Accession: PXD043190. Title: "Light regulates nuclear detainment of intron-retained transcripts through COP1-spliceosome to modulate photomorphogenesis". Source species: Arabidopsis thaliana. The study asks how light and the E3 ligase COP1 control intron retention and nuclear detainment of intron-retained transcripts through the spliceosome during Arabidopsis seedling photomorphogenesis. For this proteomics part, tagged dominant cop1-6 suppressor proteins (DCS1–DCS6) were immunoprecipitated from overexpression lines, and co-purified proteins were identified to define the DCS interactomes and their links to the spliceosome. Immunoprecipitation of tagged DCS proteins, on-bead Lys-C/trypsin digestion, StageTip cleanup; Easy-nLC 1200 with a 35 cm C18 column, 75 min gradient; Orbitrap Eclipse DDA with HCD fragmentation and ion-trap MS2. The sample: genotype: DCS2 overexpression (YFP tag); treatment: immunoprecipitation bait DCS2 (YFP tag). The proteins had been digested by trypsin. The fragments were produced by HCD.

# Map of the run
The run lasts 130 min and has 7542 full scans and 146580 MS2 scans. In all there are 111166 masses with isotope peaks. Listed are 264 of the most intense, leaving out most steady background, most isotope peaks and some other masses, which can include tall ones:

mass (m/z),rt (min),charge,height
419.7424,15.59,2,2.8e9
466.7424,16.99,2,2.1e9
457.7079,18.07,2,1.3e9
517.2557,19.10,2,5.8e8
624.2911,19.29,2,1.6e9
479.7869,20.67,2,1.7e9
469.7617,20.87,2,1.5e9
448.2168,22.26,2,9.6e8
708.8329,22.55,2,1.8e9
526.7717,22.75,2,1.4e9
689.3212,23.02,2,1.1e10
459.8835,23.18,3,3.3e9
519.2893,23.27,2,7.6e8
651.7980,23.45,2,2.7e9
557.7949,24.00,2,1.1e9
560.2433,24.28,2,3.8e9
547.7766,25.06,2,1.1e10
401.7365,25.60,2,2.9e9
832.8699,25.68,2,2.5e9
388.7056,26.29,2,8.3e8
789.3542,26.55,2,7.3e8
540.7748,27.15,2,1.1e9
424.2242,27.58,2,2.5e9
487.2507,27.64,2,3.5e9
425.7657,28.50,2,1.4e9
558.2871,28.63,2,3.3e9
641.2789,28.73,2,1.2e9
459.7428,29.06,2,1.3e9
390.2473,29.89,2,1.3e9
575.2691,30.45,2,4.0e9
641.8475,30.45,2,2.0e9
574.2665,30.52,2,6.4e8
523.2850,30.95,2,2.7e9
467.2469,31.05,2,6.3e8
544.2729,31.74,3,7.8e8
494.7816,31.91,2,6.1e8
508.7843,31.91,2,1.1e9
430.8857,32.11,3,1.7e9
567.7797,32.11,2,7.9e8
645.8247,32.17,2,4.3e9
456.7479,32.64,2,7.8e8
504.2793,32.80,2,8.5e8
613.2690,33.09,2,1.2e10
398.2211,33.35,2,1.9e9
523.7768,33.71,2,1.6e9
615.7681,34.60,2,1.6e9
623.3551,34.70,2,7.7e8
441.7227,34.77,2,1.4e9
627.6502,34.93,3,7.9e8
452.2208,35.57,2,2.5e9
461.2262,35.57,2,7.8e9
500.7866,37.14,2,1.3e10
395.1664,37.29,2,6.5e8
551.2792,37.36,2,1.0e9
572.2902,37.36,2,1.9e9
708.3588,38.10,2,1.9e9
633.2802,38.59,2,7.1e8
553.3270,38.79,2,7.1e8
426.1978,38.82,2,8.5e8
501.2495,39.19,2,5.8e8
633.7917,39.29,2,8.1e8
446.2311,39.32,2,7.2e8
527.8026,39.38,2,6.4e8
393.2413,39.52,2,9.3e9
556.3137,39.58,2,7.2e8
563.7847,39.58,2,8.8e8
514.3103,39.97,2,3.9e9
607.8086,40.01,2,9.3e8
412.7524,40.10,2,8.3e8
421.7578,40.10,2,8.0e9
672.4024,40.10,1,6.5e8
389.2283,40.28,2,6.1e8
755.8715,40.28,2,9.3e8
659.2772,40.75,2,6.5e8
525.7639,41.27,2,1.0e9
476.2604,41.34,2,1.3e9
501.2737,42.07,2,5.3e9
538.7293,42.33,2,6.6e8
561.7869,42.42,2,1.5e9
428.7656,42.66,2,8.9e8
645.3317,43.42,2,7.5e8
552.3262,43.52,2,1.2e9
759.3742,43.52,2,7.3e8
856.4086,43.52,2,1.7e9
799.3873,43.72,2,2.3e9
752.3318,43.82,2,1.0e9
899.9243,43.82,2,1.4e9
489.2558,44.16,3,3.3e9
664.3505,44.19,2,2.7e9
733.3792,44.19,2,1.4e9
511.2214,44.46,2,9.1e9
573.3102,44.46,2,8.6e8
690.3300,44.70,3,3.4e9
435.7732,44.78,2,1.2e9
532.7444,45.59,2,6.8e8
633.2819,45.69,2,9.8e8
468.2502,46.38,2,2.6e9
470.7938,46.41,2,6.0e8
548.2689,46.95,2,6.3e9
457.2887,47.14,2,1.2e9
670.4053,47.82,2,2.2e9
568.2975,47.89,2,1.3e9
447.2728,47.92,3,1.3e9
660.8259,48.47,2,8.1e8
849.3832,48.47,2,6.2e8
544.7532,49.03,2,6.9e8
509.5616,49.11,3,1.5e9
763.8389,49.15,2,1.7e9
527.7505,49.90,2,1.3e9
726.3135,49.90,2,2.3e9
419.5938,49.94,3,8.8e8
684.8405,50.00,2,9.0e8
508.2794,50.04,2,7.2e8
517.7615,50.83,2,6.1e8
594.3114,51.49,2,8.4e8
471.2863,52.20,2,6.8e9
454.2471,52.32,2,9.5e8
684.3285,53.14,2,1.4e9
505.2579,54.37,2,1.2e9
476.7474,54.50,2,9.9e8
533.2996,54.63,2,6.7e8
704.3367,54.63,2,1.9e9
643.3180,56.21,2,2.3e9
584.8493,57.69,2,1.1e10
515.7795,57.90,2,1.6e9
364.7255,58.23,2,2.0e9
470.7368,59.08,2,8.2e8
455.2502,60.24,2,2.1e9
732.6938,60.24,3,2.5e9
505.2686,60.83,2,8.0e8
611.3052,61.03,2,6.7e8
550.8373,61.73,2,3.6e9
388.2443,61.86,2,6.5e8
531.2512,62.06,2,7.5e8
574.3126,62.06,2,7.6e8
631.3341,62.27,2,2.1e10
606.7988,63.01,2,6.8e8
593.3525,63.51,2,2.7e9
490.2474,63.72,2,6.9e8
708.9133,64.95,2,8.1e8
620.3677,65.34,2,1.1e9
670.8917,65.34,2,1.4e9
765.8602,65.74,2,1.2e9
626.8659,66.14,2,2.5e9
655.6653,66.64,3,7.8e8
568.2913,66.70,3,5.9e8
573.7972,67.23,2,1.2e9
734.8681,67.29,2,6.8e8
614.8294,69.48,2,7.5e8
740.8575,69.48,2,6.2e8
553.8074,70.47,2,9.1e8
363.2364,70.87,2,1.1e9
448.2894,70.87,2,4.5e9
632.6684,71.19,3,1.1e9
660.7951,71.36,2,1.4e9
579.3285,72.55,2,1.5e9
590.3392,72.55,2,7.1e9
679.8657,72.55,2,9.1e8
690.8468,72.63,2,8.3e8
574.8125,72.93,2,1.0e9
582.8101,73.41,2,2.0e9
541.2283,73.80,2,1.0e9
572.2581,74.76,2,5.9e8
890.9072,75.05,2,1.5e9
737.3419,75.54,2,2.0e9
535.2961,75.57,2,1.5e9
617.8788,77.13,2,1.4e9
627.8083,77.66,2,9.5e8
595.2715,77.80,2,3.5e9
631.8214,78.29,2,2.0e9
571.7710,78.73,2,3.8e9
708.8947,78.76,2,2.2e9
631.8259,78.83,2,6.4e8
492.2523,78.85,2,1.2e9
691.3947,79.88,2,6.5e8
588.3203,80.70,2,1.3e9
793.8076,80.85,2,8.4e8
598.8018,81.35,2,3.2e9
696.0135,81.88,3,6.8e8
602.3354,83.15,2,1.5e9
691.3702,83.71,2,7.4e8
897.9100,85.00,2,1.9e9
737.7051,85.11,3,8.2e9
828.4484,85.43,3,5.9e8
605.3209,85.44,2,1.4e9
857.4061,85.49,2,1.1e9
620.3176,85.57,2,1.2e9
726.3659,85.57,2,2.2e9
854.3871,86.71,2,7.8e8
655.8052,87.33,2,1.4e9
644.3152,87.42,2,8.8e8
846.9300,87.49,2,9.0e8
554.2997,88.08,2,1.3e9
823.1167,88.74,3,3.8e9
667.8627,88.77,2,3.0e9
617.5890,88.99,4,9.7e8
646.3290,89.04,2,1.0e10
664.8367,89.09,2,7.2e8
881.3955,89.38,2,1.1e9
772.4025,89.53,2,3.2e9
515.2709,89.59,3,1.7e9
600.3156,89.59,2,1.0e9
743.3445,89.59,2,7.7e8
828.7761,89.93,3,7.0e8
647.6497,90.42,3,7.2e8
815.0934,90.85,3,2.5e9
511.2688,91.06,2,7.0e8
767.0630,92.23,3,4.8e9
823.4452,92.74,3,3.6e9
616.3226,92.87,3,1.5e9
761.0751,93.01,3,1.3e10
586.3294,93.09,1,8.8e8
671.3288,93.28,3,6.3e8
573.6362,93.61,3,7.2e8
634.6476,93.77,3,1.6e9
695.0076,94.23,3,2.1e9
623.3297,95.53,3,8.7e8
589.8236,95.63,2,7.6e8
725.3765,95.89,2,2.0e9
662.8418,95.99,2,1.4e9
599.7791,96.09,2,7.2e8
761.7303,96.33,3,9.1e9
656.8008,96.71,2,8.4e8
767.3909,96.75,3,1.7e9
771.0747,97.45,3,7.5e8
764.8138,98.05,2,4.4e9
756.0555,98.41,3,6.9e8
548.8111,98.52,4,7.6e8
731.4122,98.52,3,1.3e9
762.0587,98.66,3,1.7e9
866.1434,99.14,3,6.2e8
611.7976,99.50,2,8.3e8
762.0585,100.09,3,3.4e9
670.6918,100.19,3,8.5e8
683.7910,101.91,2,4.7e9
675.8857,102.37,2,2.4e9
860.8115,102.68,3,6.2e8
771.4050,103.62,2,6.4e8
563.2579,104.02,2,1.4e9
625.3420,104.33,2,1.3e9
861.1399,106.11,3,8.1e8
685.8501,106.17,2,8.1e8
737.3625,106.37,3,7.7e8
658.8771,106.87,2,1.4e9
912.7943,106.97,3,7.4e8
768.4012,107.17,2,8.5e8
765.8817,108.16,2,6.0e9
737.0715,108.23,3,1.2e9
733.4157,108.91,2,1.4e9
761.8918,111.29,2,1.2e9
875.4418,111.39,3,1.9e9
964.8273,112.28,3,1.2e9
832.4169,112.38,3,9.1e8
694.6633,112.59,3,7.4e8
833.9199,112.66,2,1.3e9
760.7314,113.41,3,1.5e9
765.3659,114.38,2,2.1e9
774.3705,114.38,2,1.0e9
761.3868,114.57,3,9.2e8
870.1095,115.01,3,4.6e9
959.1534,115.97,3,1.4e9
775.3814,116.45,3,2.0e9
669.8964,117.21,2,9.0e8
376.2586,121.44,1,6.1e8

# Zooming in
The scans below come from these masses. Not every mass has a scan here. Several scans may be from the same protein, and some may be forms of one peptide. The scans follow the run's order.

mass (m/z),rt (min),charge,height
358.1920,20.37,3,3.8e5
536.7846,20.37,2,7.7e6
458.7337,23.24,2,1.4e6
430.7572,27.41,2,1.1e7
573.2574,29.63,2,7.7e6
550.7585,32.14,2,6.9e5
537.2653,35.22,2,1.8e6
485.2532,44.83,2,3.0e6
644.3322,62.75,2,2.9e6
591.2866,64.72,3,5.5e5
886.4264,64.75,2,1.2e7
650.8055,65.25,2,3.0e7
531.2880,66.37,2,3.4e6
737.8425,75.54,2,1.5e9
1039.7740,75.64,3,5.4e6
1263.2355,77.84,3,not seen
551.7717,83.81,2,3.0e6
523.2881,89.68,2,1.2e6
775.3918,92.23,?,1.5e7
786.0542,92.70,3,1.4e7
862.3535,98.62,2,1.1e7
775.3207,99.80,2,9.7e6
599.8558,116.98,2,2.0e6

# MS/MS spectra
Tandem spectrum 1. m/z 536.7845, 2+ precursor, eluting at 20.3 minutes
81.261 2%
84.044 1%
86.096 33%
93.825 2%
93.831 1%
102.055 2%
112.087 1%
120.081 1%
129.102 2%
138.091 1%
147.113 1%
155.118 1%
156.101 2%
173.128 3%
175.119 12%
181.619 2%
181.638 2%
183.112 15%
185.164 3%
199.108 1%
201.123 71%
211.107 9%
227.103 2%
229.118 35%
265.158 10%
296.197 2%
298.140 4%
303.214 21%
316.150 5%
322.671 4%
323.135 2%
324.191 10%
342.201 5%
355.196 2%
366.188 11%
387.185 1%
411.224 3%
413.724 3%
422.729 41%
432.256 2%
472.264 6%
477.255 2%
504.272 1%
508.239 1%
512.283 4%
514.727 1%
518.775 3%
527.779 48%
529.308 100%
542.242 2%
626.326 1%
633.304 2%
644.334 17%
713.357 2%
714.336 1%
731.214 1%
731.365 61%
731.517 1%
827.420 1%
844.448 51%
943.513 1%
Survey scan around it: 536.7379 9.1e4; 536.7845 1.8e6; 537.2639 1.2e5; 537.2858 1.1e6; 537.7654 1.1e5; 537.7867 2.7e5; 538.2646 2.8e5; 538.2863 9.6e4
Peak assignments:
175.119	y1
303.214	y2
432.256	y3
529.308	y4
265.158	y4 2+
644.334	y5
322.671	y5 2+
731.365	y6
366.188	y6 2+
844.448	y7
422.729	y7 2+
943.513	y8
472.264	y8 2+
229.118	b2
342.201	b3
512.283	y4-NH3
626.326	y5-H2O
713.357	y6-H2O
714.336	y6-NH3
827.420	y7-NH3
413.724	y7-H2O 2+
211.107	b2-H2O
324.191	b3-H2O
411.224	b4-H2O
102.055	a1
201.123	a2
527.779	parent-H2O 2+
199.108	int PE-CO
227.103	int PE
298.140	int LSD-H2O
316.150	int LSD
355.196	int PEK
84.044	imm(E-H2O)
86.096	imm(L/I)
112.087	imm(R-NH3)
ID: EVLSDPEKR
Confidence: very high, 99%
Protein: Chaperone protein dnaJ 3 (ATJ3, Q94AW8) (or a close relative)

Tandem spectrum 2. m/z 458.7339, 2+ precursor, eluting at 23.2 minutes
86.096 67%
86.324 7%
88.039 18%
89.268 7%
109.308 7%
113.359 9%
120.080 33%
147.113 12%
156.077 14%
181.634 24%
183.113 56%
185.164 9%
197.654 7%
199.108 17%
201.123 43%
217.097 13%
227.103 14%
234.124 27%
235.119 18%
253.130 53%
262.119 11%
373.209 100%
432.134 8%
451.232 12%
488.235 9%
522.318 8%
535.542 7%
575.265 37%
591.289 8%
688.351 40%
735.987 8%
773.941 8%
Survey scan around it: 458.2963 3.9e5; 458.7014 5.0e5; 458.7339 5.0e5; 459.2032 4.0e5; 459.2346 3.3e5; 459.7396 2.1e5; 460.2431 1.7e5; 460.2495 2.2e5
Compared with scan 1, the neutral mass is about 156.10 Da lighter. Shifted by that mass: scan 1's y2 to 147.113 (y1 here), y4 to 373.209 (y3 here), y5 to 488.235 (y4 here), y6 to 575.265 (y5 here), y7 to 688.351 (y6 here).
Peak assignments:
147.113	y1
373.209	y3
488.235	y4
575.265	y5
688.351	y6
201.123	a2
199.108	int PE-CO
227.103	int PE
86.096	imm(L/I)
88.039	imm(D)
ID: EVLSDPEK
Confidence: very high, 99%
Protein: Chaperone protein dnaJ 3 (ATJ3, Q94AW8) (or a close relative)

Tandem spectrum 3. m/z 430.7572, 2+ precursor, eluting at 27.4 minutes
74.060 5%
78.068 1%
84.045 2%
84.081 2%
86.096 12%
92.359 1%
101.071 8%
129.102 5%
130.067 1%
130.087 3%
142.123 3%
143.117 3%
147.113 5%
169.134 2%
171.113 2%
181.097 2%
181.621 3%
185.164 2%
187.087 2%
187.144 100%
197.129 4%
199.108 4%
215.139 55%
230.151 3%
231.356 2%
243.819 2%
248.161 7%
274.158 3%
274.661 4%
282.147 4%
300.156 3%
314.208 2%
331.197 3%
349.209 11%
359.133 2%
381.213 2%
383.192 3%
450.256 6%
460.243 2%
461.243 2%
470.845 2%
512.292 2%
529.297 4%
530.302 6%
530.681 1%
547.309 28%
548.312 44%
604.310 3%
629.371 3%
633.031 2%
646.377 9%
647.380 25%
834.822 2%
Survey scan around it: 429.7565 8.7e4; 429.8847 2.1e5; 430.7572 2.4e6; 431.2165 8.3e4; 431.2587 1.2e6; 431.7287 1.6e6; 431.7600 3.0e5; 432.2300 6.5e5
Peak assignments:
147.113	y1
248.161	y2
349.209	y3
450.256	y4
547.309	y5
274.158	y5 2+
646.377	y6
215.139	b2
314.208	b3
129.102	y1-H2O
130.087	y1-NH3
230.151	y2-H2O
331.197	y3-H2O
529.297	y5-H2O
197.129	b2-H2O
74.060	a1
187.144	a2
171.113	int PT-CO
181.097	int PT-H2O
199.108	int PT
282.147	int PTT-H2O
300.156	int PTT
84.081	imm(K-NH3)
86.096	imm(L/I)
ID: TLVPTTTK
Confidence: very high, 99%
Protein: At1g73885 (Q8L713)

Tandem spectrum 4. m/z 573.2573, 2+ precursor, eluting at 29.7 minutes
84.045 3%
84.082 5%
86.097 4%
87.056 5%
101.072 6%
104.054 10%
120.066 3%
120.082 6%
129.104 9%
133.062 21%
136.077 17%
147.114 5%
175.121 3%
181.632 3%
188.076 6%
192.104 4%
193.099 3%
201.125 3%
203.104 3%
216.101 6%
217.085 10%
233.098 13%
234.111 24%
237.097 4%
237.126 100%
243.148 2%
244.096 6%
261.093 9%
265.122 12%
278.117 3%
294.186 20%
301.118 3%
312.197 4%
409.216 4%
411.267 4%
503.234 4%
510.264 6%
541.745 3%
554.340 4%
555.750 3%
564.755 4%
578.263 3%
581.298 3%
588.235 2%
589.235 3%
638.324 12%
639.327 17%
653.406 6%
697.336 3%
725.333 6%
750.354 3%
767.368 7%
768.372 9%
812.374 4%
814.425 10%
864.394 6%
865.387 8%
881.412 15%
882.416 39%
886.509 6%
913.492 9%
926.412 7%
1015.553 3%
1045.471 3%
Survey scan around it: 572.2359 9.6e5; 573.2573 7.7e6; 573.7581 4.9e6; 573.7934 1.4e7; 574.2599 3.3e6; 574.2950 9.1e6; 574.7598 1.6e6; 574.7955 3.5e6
Peak assignments:
147.114	y1
294.186	y2
409.216	y3
510.264	y4
581.298	y5
638.324	y6
767.368	y7
881.412	y8
265.122	b2
129.104	y1-H2O
237.126	a2
564.755	parent-NH3 2+
301.118	int NEG
84.045	imm(E-H2O)
84.082	imm(K-NH3)
87.056	imm(N)
120.082	imm(F)
136.077	imm(Y)
ID: TYNEGATDFK
Confidence: very high, 99%
Protein: At1g73885 (Q8L713)

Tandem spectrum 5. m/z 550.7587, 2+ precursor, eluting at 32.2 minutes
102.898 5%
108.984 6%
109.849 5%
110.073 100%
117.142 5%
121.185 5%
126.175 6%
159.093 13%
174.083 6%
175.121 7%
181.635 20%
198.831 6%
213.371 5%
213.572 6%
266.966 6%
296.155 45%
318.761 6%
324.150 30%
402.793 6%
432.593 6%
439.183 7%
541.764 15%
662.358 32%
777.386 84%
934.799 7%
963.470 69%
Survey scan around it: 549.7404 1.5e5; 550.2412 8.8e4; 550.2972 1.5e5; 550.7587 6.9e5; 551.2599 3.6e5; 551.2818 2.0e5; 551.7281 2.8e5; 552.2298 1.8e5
Peak assignments:
175.121	y1
662.358	y6
777.386	y7
963.470	y8
324.150	b2
439.183	b3
296.155	a2
541.764	parent-H2O 2+
110.073	imm(H)
159.093	imm(W)
ID: HWDITSGER
Confidence: very high, 98%
Protein: tRNA-dihydrouridine(47) synthase [NAD(P)(+)]-like (At4g38890, Q9T0J6)

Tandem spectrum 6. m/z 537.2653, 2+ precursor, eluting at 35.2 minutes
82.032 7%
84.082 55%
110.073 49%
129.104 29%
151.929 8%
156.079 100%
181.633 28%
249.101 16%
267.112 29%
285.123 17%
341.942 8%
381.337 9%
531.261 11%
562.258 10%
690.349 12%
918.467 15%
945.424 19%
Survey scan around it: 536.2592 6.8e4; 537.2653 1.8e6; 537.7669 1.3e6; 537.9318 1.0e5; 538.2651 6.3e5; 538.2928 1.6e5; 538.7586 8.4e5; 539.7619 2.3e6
Peak assignments:
156.079	y1
285.123	y2
531.261	y4
945.424	y8
690.349	b6
918.467	b8
267.112	y2-H2O
84.082	imm(K-NH3)
110.073	imm(H)
ID: KGEDLFVEH
Confidence: very high, 99%
Protein: Chaperone protein dnaJ 3 (ATJ3, Q94AW8) (or a close relative)

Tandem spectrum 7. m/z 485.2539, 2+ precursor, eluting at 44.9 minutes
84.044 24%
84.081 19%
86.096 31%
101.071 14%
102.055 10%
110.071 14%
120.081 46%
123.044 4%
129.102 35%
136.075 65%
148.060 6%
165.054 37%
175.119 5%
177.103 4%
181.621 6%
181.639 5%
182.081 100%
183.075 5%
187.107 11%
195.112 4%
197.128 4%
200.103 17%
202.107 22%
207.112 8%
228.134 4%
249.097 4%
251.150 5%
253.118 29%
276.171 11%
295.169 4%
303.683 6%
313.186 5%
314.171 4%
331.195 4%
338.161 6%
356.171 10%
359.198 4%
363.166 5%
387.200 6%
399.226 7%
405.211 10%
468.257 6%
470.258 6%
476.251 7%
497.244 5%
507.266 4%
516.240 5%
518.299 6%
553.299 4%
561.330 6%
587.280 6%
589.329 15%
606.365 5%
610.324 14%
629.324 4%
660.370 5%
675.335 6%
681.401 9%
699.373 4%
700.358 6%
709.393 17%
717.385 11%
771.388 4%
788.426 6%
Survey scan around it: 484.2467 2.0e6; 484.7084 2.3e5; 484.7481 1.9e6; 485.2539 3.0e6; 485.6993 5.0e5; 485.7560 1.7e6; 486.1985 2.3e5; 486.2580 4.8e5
Peak assignments:
182.081	y1
253.118	y2
276.171	b2
405.211	b3
518.299	b4
589.329	b5
295.169	b5 2+
717.385	b6
359.198	b6 2+
788.426	b7
363.166	y3-H2O
387.200	b3-H2O
699.373	b6-H2O
700.358	b6-NH3
476.251	parent-H2O 2+
200.103	int AQ
313.186	int LAQ
314.171	int ELA
84.044	imm(E-H2O)
84.081	imm(K-NH3)
86.096	imm(L/I)
101.071	imm(Q)
102.055	imm(E)
120.081	imm(F)
136.075	imm(Y)
ID: FKELAQAY
Confidence: very high, 99%
Protein: Chaperone protein dnaJ 3 (ATJ3, Q94AW8) (or a close relative)

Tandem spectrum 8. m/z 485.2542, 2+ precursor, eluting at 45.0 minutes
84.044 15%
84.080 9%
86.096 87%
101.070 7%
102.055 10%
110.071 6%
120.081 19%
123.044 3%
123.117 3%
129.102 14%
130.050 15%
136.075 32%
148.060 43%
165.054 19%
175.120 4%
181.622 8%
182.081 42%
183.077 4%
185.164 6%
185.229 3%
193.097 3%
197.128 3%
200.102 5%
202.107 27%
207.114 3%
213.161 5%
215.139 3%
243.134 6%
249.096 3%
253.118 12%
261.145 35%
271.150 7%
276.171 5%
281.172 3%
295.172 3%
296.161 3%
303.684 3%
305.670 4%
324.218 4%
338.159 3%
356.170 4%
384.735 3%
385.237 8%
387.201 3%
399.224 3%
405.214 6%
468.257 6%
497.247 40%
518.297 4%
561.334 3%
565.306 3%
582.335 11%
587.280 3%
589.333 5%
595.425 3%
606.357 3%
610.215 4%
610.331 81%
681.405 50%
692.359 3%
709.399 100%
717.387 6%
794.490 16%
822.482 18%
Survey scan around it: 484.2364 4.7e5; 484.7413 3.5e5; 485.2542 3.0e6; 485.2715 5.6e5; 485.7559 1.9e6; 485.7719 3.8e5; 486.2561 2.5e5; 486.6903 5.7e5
The same precursor as scan 7 and at about the same time. Recurring here: that scan's b2, b3, b4, b5, b5 2+, b6, y1 and y2.
Peak assignments:
182.081	y1
253.118	y2
276.171	b2
405.214	b3
518.297	b4
589.333	b5
295.172	b5 2+
717.387	b6
387.201	b3-H2O
84.044	imm(E-H2O)
84.080	imm(K-NH3)
86.096	imm(L/I)
101.070	imm(Q)
102.055	imm(E)
120.081	imm(F)
136.075	imm(Y)
ID: FKELAQAY
Confidence: high, 85%
Protein: Chaperone protein dnaJ 3 (ATJ3, Q94AW8) (or a close relative)

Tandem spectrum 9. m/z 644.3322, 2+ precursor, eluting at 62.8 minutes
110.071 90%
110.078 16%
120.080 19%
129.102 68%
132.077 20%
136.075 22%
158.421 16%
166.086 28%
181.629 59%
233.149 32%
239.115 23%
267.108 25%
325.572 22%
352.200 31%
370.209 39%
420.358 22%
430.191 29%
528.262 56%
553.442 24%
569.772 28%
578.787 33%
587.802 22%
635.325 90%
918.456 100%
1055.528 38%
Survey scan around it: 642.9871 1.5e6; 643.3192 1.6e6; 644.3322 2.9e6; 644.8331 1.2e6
Peak assignments:
233.149	y2
370.209	y3
430.191	b4
918.456	b8
1055.528	b9
528.262	b9 2+
578.787	b10 2+
352.200	y3-H2O
569.772	b10-H2O 2+
635.325	parent-H2O 2+
239.115	int HT
267.108	int EH
110.071	imm(H)
120.080	imm(F)
ID: KGEDLFVEHTI
Confidence: low, 40%
Close rivals: KGEDLFVEHTL - low, 40%
These differ only by I and L, which have the same mass.
Protein: Chaperone protein dnaJ 3 (ATJ3, Q94AW8) (or a close relative), if the peptide is right

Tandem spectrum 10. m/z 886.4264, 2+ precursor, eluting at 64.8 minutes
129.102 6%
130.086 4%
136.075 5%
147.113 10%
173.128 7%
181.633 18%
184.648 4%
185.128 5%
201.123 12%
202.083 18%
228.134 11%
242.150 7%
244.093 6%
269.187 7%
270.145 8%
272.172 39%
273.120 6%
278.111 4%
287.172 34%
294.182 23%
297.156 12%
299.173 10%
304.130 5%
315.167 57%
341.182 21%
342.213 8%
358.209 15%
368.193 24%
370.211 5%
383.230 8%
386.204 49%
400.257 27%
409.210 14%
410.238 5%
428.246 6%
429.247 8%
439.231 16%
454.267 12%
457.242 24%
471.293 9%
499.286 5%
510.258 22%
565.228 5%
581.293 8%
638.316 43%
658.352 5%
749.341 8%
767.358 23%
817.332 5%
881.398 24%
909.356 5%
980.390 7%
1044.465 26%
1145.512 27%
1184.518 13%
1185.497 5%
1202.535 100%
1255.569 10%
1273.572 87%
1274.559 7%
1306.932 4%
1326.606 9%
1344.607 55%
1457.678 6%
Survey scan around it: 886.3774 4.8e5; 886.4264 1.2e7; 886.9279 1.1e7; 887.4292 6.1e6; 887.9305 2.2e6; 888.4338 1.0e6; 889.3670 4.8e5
Relative to scan 4, the neutral mass is about 626.34 Da heavier. Recurring here: that scan's y1, y2, y3, y4, y5, y6, y7 and y8.
Peak assignments:
147.113	y1
294.182	y2
409.210	y3
510.258	y4
581.293	y5
638.316	y6
767.358	y7
881.398	y8
1044.465	y9
1145.512	y10
1202.535	y11
1273.572	y12
1344.607	y13
1457.678	y14
201.123	b2
315.167	b4
428.246	b5
499.286	b6
129.102	y1-H2O
130.086	y1-NH3
749.341	y7-H2O
1184.518	y11-H2O
1185.497	y11-NH3
1255.569	y12-H2O
1326.606	y13-H2O
297.156	b4-H2O
410.238	b5-H2O
173.128	a2
287.172	a4
400.257	a5
471.293	a6
185.128	int LA
202.083	int SGG
228.134	int GGL
242.150	int GLA
244.093	int NE
278.111	int YN
299.173	int GGLA
136.075	imm(Y)
ID: ISGGLAAGTYNEGATDFK
Confidence: very high, 99%
Protein: At1g73885 (Q8L713)

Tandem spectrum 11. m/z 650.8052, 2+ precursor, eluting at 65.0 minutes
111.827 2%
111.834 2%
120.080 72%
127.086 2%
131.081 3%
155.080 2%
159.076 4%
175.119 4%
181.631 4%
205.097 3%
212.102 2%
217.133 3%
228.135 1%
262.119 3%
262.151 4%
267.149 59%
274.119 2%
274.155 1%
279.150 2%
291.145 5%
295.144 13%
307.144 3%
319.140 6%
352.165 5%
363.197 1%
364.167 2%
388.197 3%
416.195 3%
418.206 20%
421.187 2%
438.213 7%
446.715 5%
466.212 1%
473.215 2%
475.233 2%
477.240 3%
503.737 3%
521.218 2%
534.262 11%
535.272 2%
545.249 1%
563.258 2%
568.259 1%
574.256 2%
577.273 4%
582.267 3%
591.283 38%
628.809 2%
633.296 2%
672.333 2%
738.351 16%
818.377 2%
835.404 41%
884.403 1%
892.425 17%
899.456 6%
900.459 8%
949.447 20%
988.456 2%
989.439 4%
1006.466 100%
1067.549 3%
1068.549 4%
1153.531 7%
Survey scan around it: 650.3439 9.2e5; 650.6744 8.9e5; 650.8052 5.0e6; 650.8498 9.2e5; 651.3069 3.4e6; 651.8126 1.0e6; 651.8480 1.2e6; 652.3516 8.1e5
Peak assignments:
175.119	y1
262.151	y2
363.197	y3
477.240	y4
534.262	y5
591.283	y6
738.351	y7
835.404	y8
418.206	y8 2+
892.425	y9
446.715	y9 2+
949.447	y10
475.233	y10 2+
1006.466	y11
503.737	y11 2+
1153.531	y12
577.273	y12 2+
295.144	b2
352.165	b3
466.212	b5
563.258	b6
574.256	y6-NH3
818.377	y8-NH3
988.456	y11-H2O
989.439	y11-NH3
545.249	b6-H2O
267.149	a2
438.213	a5
127.086	int GP-CO
155.080	int GP
205.097	int FG
212.102	int GGP
262.119	int FGG
319.140	int FGGG
473.215	int PFGGN
120.080	imm(F)
ID: FFGGGPFGGNTSR
Confidence: very high, 99%
Protein: Chaperone protein dnaJ 3 (ATJ3, Q94AW8)

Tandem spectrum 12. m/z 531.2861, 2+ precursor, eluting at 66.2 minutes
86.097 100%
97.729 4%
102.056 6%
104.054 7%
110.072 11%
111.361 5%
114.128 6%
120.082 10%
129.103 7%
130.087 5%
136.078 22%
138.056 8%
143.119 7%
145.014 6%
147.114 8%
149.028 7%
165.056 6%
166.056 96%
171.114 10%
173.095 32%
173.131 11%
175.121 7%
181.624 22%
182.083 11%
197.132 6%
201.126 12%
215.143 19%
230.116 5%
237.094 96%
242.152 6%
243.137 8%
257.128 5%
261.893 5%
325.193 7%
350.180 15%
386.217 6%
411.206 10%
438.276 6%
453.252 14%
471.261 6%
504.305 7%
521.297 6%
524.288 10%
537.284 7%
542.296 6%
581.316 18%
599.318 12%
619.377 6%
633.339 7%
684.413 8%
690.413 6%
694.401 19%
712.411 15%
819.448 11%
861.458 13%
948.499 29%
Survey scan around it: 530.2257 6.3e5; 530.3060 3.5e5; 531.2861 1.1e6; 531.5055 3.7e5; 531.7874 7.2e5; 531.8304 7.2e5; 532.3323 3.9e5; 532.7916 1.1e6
Peak assignments:
166.056	y1
237.094	y2
350.180	y3
948.499	y11
171.114	b2
242.152	b3
471.261	b6
542.296	b7
599.318	b8
712.411	b9
102.056	y1-CH4SO
173.095	y2-CH4SO
453.252	b6-H2O
524.288	b7-H2O
581.316	b8-H2O
694.401	b9-H2O
143.119	a2
684.413	a9
230.116	int GAT
257.128	int GAGA
86.097	imm(L/I)
104.054	imm(M)
ID: LGAGATAGIIAM[Oxidation]
Confidence: very high, 99%
Protein: Mitochondrial adenine nucleotide transporter ADNT1 (ADNT1, O04619)

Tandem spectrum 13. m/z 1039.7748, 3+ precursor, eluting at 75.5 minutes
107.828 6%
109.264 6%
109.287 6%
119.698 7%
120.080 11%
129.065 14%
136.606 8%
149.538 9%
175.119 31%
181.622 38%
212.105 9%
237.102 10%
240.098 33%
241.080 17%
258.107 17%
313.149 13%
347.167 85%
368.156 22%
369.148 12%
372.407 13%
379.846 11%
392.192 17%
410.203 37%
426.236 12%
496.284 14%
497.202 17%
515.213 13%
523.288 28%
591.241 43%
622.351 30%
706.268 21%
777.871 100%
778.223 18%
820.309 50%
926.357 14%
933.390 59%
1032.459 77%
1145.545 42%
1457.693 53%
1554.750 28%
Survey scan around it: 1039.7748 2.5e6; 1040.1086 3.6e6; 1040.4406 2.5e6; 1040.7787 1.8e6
Peak assignments:
175.119	y1
347.167	y3
591.241	y5
706.268	y6
820.309	y7
933.390	y8
1032.459	y9
1145.545	y10
1457.693	y13
1554.750	y14
777.871	y14 2+
258.107	b2
515.213	b4
240.098	b2-H2O
241.080	b2-NH3
368.156	b3-H2O
369.148	b3-NH3
497.202	b4-H2O
926.357	b8-H2O
212.105	int NP
313.149	int PSQ
410.203	int PPSQ
426.236	int PSQI
523.288	int PPSQI
120.080	imm(F)
ID: EQQEEGNEGFDGENPPSQIVINDEDGDR
Confidence: high, 90%
Protein: At1g73885 (Q8L713)

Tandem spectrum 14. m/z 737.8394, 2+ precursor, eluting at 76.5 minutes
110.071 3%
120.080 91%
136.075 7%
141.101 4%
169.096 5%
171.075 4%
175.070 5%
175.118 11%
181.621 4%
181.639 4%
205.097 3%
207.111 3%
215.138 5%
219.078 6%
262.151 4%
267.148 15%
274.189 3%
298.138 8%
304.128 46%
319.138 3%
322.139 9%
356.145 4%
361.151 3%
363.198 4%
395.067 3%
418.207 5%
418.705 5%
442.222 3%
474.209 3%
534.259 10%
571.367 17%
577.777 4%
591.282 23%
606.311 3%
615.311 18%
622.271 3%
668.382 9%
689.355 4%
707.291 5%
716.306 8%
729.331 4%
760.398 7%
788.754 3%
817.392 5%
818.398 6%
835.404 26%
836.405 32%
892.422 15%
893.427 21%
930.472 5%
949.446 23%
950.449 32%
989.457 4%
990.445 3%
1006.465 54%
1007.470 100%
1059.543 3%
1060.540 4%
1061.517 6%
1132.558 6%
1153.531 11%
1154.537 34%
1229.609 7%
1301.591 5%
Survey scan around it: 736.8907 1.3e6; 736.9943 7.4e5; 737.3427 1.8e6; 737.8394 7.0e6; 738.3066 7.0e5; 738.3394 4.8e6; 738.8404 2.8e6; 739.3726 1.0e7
Relative to scan 11, the neutral mass is about 174.07 Da heavier. Shared peaks include scan 11's y5, y6, y8, y8 2+, y9, y10, y11 and y12.
Peak assignments:
175.118	y1
262.151	y2
363.198	y3
534.259	y5
591.282	y6
835.404	y8
418.207	y8 2+
892.422	y9
949.446	y10
1006.465	y11
1153.531	y12
175.070	b2
322.139	b3
817.392	y8-H2O
304.128	b3-H2O
729.331	parent-NH3 2+
205.097	int FG
319.138	int FGGG
120.080	imm(F)
418.705	y8 2+ isotope
ID: SSFFGGGPFGGNTSR
Confidence: very high, 99%
Protein: Chaperone protein dnaJ 3 (ATJ3, Q94AW8)

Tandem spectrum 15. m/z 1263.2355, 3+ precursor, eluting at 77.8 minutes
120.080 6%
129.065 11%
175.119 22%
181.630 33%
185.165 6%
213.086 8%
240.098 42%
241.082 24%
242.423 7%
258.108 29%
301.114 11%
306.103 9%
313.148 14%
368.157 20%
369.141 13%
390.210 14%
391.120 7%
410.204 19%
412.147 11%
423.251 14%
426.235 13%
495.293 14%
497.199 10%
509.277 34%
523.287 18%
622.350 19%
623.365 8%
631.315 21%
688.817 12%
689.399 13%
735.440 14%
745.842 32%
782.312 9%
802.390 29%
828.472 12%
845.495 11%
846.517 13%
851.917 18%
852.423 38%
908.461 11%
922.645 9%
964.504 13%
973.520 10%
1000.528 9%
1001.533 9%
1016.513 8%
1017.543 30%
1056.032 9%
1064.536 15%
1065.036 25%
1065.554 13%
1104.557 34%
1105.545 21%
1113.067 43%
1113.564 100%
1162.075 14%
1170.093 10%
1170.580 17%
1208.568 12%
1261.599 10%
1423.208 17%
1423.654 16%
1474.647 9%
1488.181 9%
Compared with scan 13, the neutral mass is about 670.38 Da heavier. The peaks in common include scan 13's b2 and y1. Shifted by that mass, divided by the ion's charge: that scan's y3 to 1017.543 (y9 here), y5 to 1261.599 (y11 here), y14 2+ to 1113.067 (y20 2+ here).
Peak assignments:
175.119	y1
390.210	y3
689.399	y6
845.495	y7
423.251	y7 2+
1017.543	y9
509.277	y9 2+
1261.599	y11
631.315	y11 2+
688.817	y12 2+
745.842	y13 2+
802.390	y14 2+
851.917	y15 2+
908.461	y16 2+
1064.536	y19 2+
1113.067	y20 2+
1170.093	y21 2+
258.108	b2
828.472	y7-NH3
1000.528	y9-NH3
1056.032	y19-NH3 2+
1104.557	y20-NH3 2+
240.098	b2-H2O
241.082	b2-NH3
368.157	b3-H2O
369.141	b3-NH3
497.199	b4-H2O
301.114	int EGN
313.148	int PSQ
410.204	int PPSQ
426.235	int PSQI
523.287	int PPSQI
120.080	imm(F)
1001.533	y9-NH3 isotope
1065.036	y19 2+ isotope
1113.564	y20 2+ isotope
ID: EQQEEGNEGFDGENPPSQIVINDEDGDRTVVNTR
Confidence: high, 90%
Protein: At1g73885 (Q8L713)

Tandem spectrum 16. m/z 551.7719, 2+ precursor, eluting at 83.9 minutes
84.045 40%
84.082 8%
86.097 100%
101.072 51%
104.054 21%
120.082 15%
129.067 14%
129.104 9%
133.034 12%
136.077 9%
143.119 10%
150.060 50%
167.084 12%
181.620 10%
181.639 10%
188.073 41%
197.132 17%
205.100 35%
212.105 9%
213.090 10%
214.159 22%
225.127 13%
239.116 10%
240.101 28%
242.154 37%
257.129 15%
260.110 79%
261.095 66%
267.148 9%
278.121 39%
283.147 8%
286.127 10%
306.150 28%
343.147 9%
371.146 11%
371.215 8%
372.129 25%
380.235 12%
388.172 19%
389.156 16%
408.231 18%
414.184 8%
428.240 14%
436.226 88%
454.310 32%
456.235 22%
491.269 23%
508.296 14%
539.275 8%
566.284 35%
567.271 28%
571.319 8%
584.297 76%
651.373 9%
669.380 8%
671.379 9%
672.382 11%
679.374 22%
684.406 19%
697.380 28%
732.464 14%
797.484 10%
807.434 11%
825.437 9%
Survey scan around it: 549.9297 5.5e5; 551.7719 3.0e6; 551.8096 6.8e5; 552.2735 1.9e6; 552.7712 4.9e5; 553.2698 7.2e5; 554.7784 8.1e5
Peak assignments:
150.060	y1
278.121	y2
242.154	b2
584.297	b6
697.380	b7
825.437	b8
260.110	y2-H2O
261.095	y2-NH3
388.172	y3-H2O
389.156	y3-NH3
225.127	b2-NH3
436.226	b5-NH3
566.284	b6-H2O
567.271	b6-NH3
679.374	b7-H2O
807.434	b8-H2O
101.072	a1
214.159	a2
669.380	a7
212.105	int GPG
257.129	int QQ
286.127	int PGM
343.147	int GPGM
84.045	imm(Q-NH3)
86.097	imm(L/I)
104.054	imm(M)
ID: QLGPGMIQQM
Confidence: very high, 99%
Protein: Chaperone protein dnaJ 3 (ATJ3, Q94AW8)

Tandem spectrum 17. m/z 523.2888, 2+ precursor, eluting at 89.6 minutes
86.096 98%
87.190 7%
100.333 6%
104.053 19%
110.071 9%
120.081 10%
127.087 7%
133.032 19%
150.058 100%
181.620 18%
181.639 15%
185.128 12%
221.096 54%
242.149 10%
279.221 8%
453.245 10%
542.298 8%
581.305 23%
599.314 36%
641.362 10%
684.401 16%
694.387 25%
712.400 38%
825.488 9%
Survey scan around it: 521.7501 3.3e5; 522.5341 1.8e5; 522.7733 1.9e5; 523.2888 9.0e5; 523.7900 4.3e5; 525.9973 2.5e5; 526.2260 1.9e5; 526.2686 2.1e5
Against scan 12, the neutral mass is about 15.99 Da lighter. Shared peaks include scan 12's b3, b7, b8 and b9. Moved by the same mass: that scan's y1 to 150.058, y2 to 221.096.
Peak assignments:
150.058	y1
221.096	y2
242.149	b3
542.298	b7
599.314	b8
712.400	b9
825.488	b10
453.245	b6-H2O
581.305	b8-H2O
694.387	b9-H2O
684.401	a9
185.128	int IA
86.096	imm(L/I)
104.053	imm(M)
ID: LGAGATAGIIAM
Confidence: very high, 99%
Protein: Mitochondrial adenine nucleotide transporter ADNT1 (ADNT1, O04619)

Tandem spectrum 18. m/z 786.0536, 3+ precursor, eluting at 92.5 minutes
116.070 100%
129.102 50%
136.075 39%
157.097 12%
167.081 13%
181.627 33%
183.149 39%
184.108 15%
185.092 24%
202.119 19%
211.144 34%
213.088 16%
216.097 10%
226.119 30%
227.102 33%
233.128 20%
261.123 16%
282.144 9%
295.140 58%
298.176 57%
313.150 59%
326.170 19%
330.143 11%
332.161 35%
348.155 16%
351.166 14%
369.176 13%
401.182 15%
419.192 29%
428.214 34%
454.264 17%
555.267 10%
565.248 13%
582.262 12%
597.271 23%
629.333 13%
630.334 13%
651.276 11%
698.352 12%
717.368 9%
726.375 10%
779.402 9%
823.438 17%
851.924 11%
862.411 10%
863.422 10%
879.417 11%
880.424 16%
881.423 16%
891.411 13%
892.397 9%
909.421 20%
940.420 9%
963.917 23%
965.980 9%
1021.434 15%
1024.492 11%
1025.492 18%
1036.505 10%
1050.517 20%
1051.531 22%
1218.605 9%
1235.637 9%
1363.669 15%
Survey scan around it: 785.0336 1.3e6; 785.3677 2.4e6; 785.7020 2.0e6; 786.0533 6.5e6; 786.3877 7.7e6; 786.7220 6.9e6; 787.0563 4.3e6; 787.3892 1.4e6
Peak assignments: no ion series assigned
ID: unidentified

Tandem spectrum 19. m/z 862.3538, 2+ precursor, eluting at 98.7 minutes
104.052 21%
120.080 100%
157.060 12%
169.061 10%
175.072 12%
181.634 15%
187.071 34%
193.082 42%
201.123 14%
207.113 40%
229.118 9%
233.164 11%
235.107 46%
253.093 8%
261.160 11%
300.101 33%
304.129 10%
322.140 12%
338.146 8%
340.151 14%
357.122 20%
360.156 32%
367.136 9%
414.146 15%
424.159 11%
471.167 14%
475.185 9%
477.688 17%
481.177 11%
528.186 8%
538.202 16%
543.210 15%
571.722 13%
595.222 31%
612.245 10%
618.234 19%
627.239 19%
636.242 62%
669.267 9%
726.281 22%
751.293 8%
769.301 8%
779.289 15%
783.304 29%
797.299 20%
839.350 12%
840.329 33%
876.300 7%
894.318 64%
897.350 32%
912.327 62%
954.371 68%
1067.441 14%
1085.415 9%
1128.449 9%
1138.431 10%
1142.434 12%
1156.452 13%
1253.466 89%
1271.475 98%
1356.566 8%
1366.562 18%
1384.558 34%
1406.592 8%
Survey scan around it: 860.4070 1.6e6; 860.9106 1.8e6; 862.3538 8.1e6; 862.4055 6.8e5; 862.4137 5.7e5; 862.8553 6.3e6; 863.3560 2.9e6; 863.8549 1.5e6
Peak assignments:
193.082	y2
340.151	y3
1406.592	y15
187.071	b2
797.299	b10
912.327	b11
1156.452	b13
1271.475	b14
636.242	b14 2+
1384.558	b15
175.072	y2-H2O
322.140	y3-H2O
169.061	b2-H2O
300.101	b3-H2O
357.122	b4-H2O
414.146	b5-H2O
471.167	b6-H2O
528.186	b7-H2O
779.289	b10-H2O
894.318	b11-H2O
1138.431	b13-H2O
1253.466	b14-H2O
627.239	b14-H2O 2+
1366.562	b15-H2O
769.301	a10
1128.449	a13
1356.566	a15
201.123	int DI-CO
207.113	int FS-CO
229.118	int DI
233.164	int IF-CO
235.107	int FS
253.093	int HD
261.160	int IF
360.156	int DPF
367.136	int GGHD
475.185	int DPFD
104.052	imm(M)
120.080	imm(F)
ID: EGMGGGGGGHDPFDIFSS
Confidence: high, 90%
Protein: Chaperone protein dnaJ 3 (ATJ3, Q94AW8) (or a close relative)

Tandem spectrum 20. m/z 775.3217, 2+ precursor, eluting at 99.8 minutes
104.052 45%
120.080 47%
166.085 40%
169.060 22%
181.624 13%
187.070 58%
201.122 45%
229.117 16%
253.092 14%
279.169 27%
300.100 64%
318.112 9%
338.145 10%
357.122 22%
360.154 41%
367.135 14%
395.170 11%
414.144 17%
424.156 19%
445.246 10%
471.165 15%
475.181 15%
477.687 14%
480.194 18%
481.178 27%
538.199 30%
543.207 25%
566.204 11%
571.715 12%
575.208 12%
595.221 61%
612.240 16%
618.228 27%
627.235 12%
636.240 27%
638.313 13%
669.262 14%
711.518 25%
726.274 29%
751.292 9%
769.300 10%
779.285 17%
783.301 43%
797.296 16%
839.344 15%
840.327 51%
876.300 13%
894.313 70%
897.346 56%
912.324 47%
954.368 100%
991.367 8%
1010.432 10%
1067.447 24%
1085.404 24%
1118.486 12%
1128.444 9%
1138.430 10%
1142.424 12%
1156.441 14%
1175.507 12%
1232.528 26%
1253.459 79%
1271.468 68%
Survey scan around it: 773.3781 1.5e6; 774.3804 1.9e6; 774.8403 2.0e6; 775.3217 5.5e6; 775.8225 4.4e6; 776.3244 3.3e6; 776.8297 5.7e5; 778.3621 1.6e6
Compared with scan 19, this peptide measures about 174.06 Da lighter. Recurring here: that scan's b2, b10, b11, b13, b14 and b14 2+. Moved by the same mass: scan 19's y3 to 166.085 (y1 here), y15 to 1232.528 (y13 here).
Peak assignments:
166.085	y1
279.169	y2
638.313	y5
1118.486	y11
1175.507	y12
1232.528	y13
187.070	b2
318.112	b3
797.296	b10
912.324	b11
1156.441	b13
1271.468	b14
636.240	b14 2+
169.060	b2-H2O
300.100	b3-H2O
357.122	b4-H2O
414.144	b5-H2O
471.165	b6-H2O
779.285	b10-H2O
894.313	b11-H2O
991.367	b12-H2O
1138.430	b13-H2O
1253.459	b14-H2O
627.235	b14-H2O 2+
769.300	a10
1128.444	a13
201.122	int DI-CO
229.117	int DI
253.092	int HD
360.154	int DPF
367.135	int GGHD
475.181	int DPFD
104.052	imm(M)
120.080	imm(F)
ID: EGMGGGGGGHDPFDIF
Confidence: very high, 99%
Protein: Chaperone protein dnaJ 3 (ATJ3, Q94AW8) (or a close relative)

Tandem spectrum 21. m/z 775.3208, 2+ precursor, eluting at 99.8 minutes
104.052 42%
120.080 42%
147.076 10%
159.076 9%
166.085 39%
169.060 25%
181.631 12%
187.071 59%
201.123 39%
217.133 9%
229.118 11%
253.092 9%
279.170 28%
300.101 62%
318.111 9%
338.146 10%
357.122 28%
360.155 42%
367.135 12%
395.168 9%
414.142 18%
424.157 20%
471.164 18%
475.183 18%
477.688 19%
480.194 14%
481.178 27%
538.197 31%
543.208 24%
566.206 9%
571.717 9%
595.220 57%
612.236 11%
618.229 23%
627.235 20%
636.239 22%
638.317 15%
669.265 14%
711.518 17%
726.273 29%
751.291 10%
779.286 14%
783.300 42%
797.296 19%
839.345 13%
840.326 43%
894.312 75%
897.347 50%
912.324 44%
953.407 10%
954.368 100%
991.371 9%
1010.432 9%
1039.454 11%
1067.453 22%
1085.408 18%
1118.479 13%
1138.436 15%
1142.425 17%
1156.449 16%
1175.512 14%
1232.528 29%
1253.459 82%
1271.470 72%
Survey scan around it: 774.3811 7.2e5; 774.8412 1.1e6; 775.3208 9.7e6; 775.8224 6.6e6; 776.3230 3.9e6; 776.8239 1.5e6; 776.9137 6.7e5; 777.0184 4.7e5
The same precursor as scan 20 and at about the same time. Recurring here: scan 20's b14, b14 2+, y1, y2, y5, y11, y12 and y13.
Peak assignments:
166.085	y1
279.170	y2
638.317	y5
1118.479	y11
1175.512	y12
1232.528	y13
187.071	b2
318.111	b3
797.296	b10
912.324	b11
1156.449	b13
1271.470	b14
636.239	b14 2+
169.060	b2-H2O
300.101	b3-H2O
357.122	b4-H2O
414.142	b5-H2O
471.164	b6-H2O
779.286	b10-H2O
894.312	b11-H2O
991.371	b12-H2O
1138.436	b13-H2O
1253.459	b14-H2O
627.235	b14-H2O 2+
159.076	a2
201.123	int DI-CO
229.118	int DI
253.092	int HD
360.155	int DPF
367.135	int GGHD
475.183	int DPFD
104.052	imm(M)
120.080	imm(F)
ID: EGMGGGGGGHDPFDIF
Confidence: very high, 99%
Protein: Chaperone protein dnaJ 3 (ATJ3, Q94AW8) (or a close relative)

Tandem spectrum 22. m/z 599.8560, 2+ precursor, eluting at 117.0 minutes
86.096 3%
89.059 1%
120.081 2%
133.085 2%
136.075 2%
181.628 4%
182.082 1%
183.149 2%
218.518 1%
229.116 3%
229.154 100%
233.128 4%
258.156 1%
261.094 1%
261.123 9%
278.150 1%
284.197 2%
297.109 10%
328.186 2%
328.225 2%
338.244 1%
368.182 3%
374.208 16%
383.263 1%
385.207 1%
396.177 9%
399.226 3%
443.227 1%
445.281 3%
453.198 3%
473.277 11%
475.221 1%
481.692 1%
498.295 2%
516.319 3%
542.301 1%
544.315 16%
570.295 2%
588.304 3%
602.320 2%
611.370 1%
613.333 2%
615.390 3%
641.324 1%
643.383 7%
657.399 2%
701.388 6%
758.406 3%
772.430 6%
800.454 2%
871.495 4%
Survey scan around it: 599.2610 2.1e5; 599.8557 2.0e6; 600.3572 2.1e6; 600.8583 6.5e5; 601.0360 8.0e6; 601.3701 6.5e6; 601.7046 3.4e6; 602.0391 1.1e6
Peak assignments:
229.154	y2
328.225	y3
374.208	b3
473.277	b4
643.383	b6
871.495	b8
445.281	a4
615.390	a6
284.197	int GLL
328.186	int LDV
399.226	int GLLD
86.096	imm(L/I)
136.075	imm(Y)
ID: YIPVGLLDVIP
Confidence: high, 95%
Protein: tRNA-dihydrouridine(47) synthase [NAD(P)(+)]-like (At4g38890, Q9T0J6)

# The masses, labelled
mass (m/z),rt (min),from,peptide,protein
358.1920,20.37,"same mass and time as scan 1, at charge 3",EVLSDPEKR,ATJ3 (or a close relative)
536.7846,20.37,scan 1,EVLSDPEKR,ATJ3 (or a close relative)
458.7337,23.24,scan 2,EVLSDPEK,ATJ3 (or a close relative)
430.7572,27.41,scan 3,TLVPTTTK,At1g73885 (Q8L713)
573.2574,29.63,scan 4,TYNEGATDFK,At1g73885 (Q8L713)
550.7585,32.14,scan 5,HWDITSGER,At4g38890
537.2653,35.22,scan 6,KGEDLFVEH,ATJ3 (or a close relative)
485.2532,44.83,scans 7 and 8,FKELAQAY,ATJ3 (or a close relative)
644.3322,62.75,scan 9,KGEDLFVEHTI (only a guess),"ATJ3 (or a close relative), if the peptide is right"
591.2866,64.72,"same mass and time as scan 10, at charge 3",ISGGLAAGTYNEGATDFK,At1g73885 (Q8L713)
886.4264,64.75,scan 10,ISGGLAAGTYNEGATDFK,At1g73885 (Q8L713)
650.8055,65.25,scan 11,FFGGGPFGGNTSR,ATJ3
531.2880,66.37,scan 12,LGAGATAGIIAM[Oxidation],ADNT1
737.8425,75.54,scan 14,SSFFGGGPFGGNTSR,ATJ3
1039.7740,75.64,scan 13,EQQEEGNEGFDGENPPSQIVINDEDGDR,At1g73885 (Q8L713)
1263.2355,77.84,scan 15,EQQEEGNEGFDGENPPSQIVINDEDGDRTVVNTR,At1g73885 (Q8L713)
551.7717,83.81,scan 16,QLGPGMIQQM,ATJ3
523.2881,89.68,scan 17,LGAGATAGIIAM,ADNT1
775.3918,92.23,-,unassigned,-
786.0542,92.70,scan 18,unassigned,-
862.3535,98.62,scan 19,EGMGGGGGGHDPFDIFSS,ATJ3 (or a close relative)
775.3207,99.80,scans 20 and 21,EGMGGGGGGHDPFDIF,ATJ3 (or a close relative)
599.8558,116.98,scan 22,YIPVGLLDVIP,At4g38890

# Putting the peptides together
- Scans 1, 2, 6, 7, 8, 11, 14, 16, 19, 20 and 21: 9 peptides of Chaperone protein dnaJ 3 (ATJ3, Q94AW8). These scans cover residues 52-68, 81-111, 178-187 and 268-276 of its 420 residues. 6 of the peptides could also come from a close relative. Scan 9 may belong here too.
- Scans 3, 4, 10, 13 and 15: 5 peptides of At1g73885 (Q8L713). These scans cover residues 66-107 and 156-173 of its 212 residues.
- Scans 5 and 22: 2 peptides of tRNA-dihydrouridine(47) synthase [NAD(P)(+)]-like (At4g38890, Q9T0J6). These scans cover residues 574-582 and 621-631 of its 691 residues.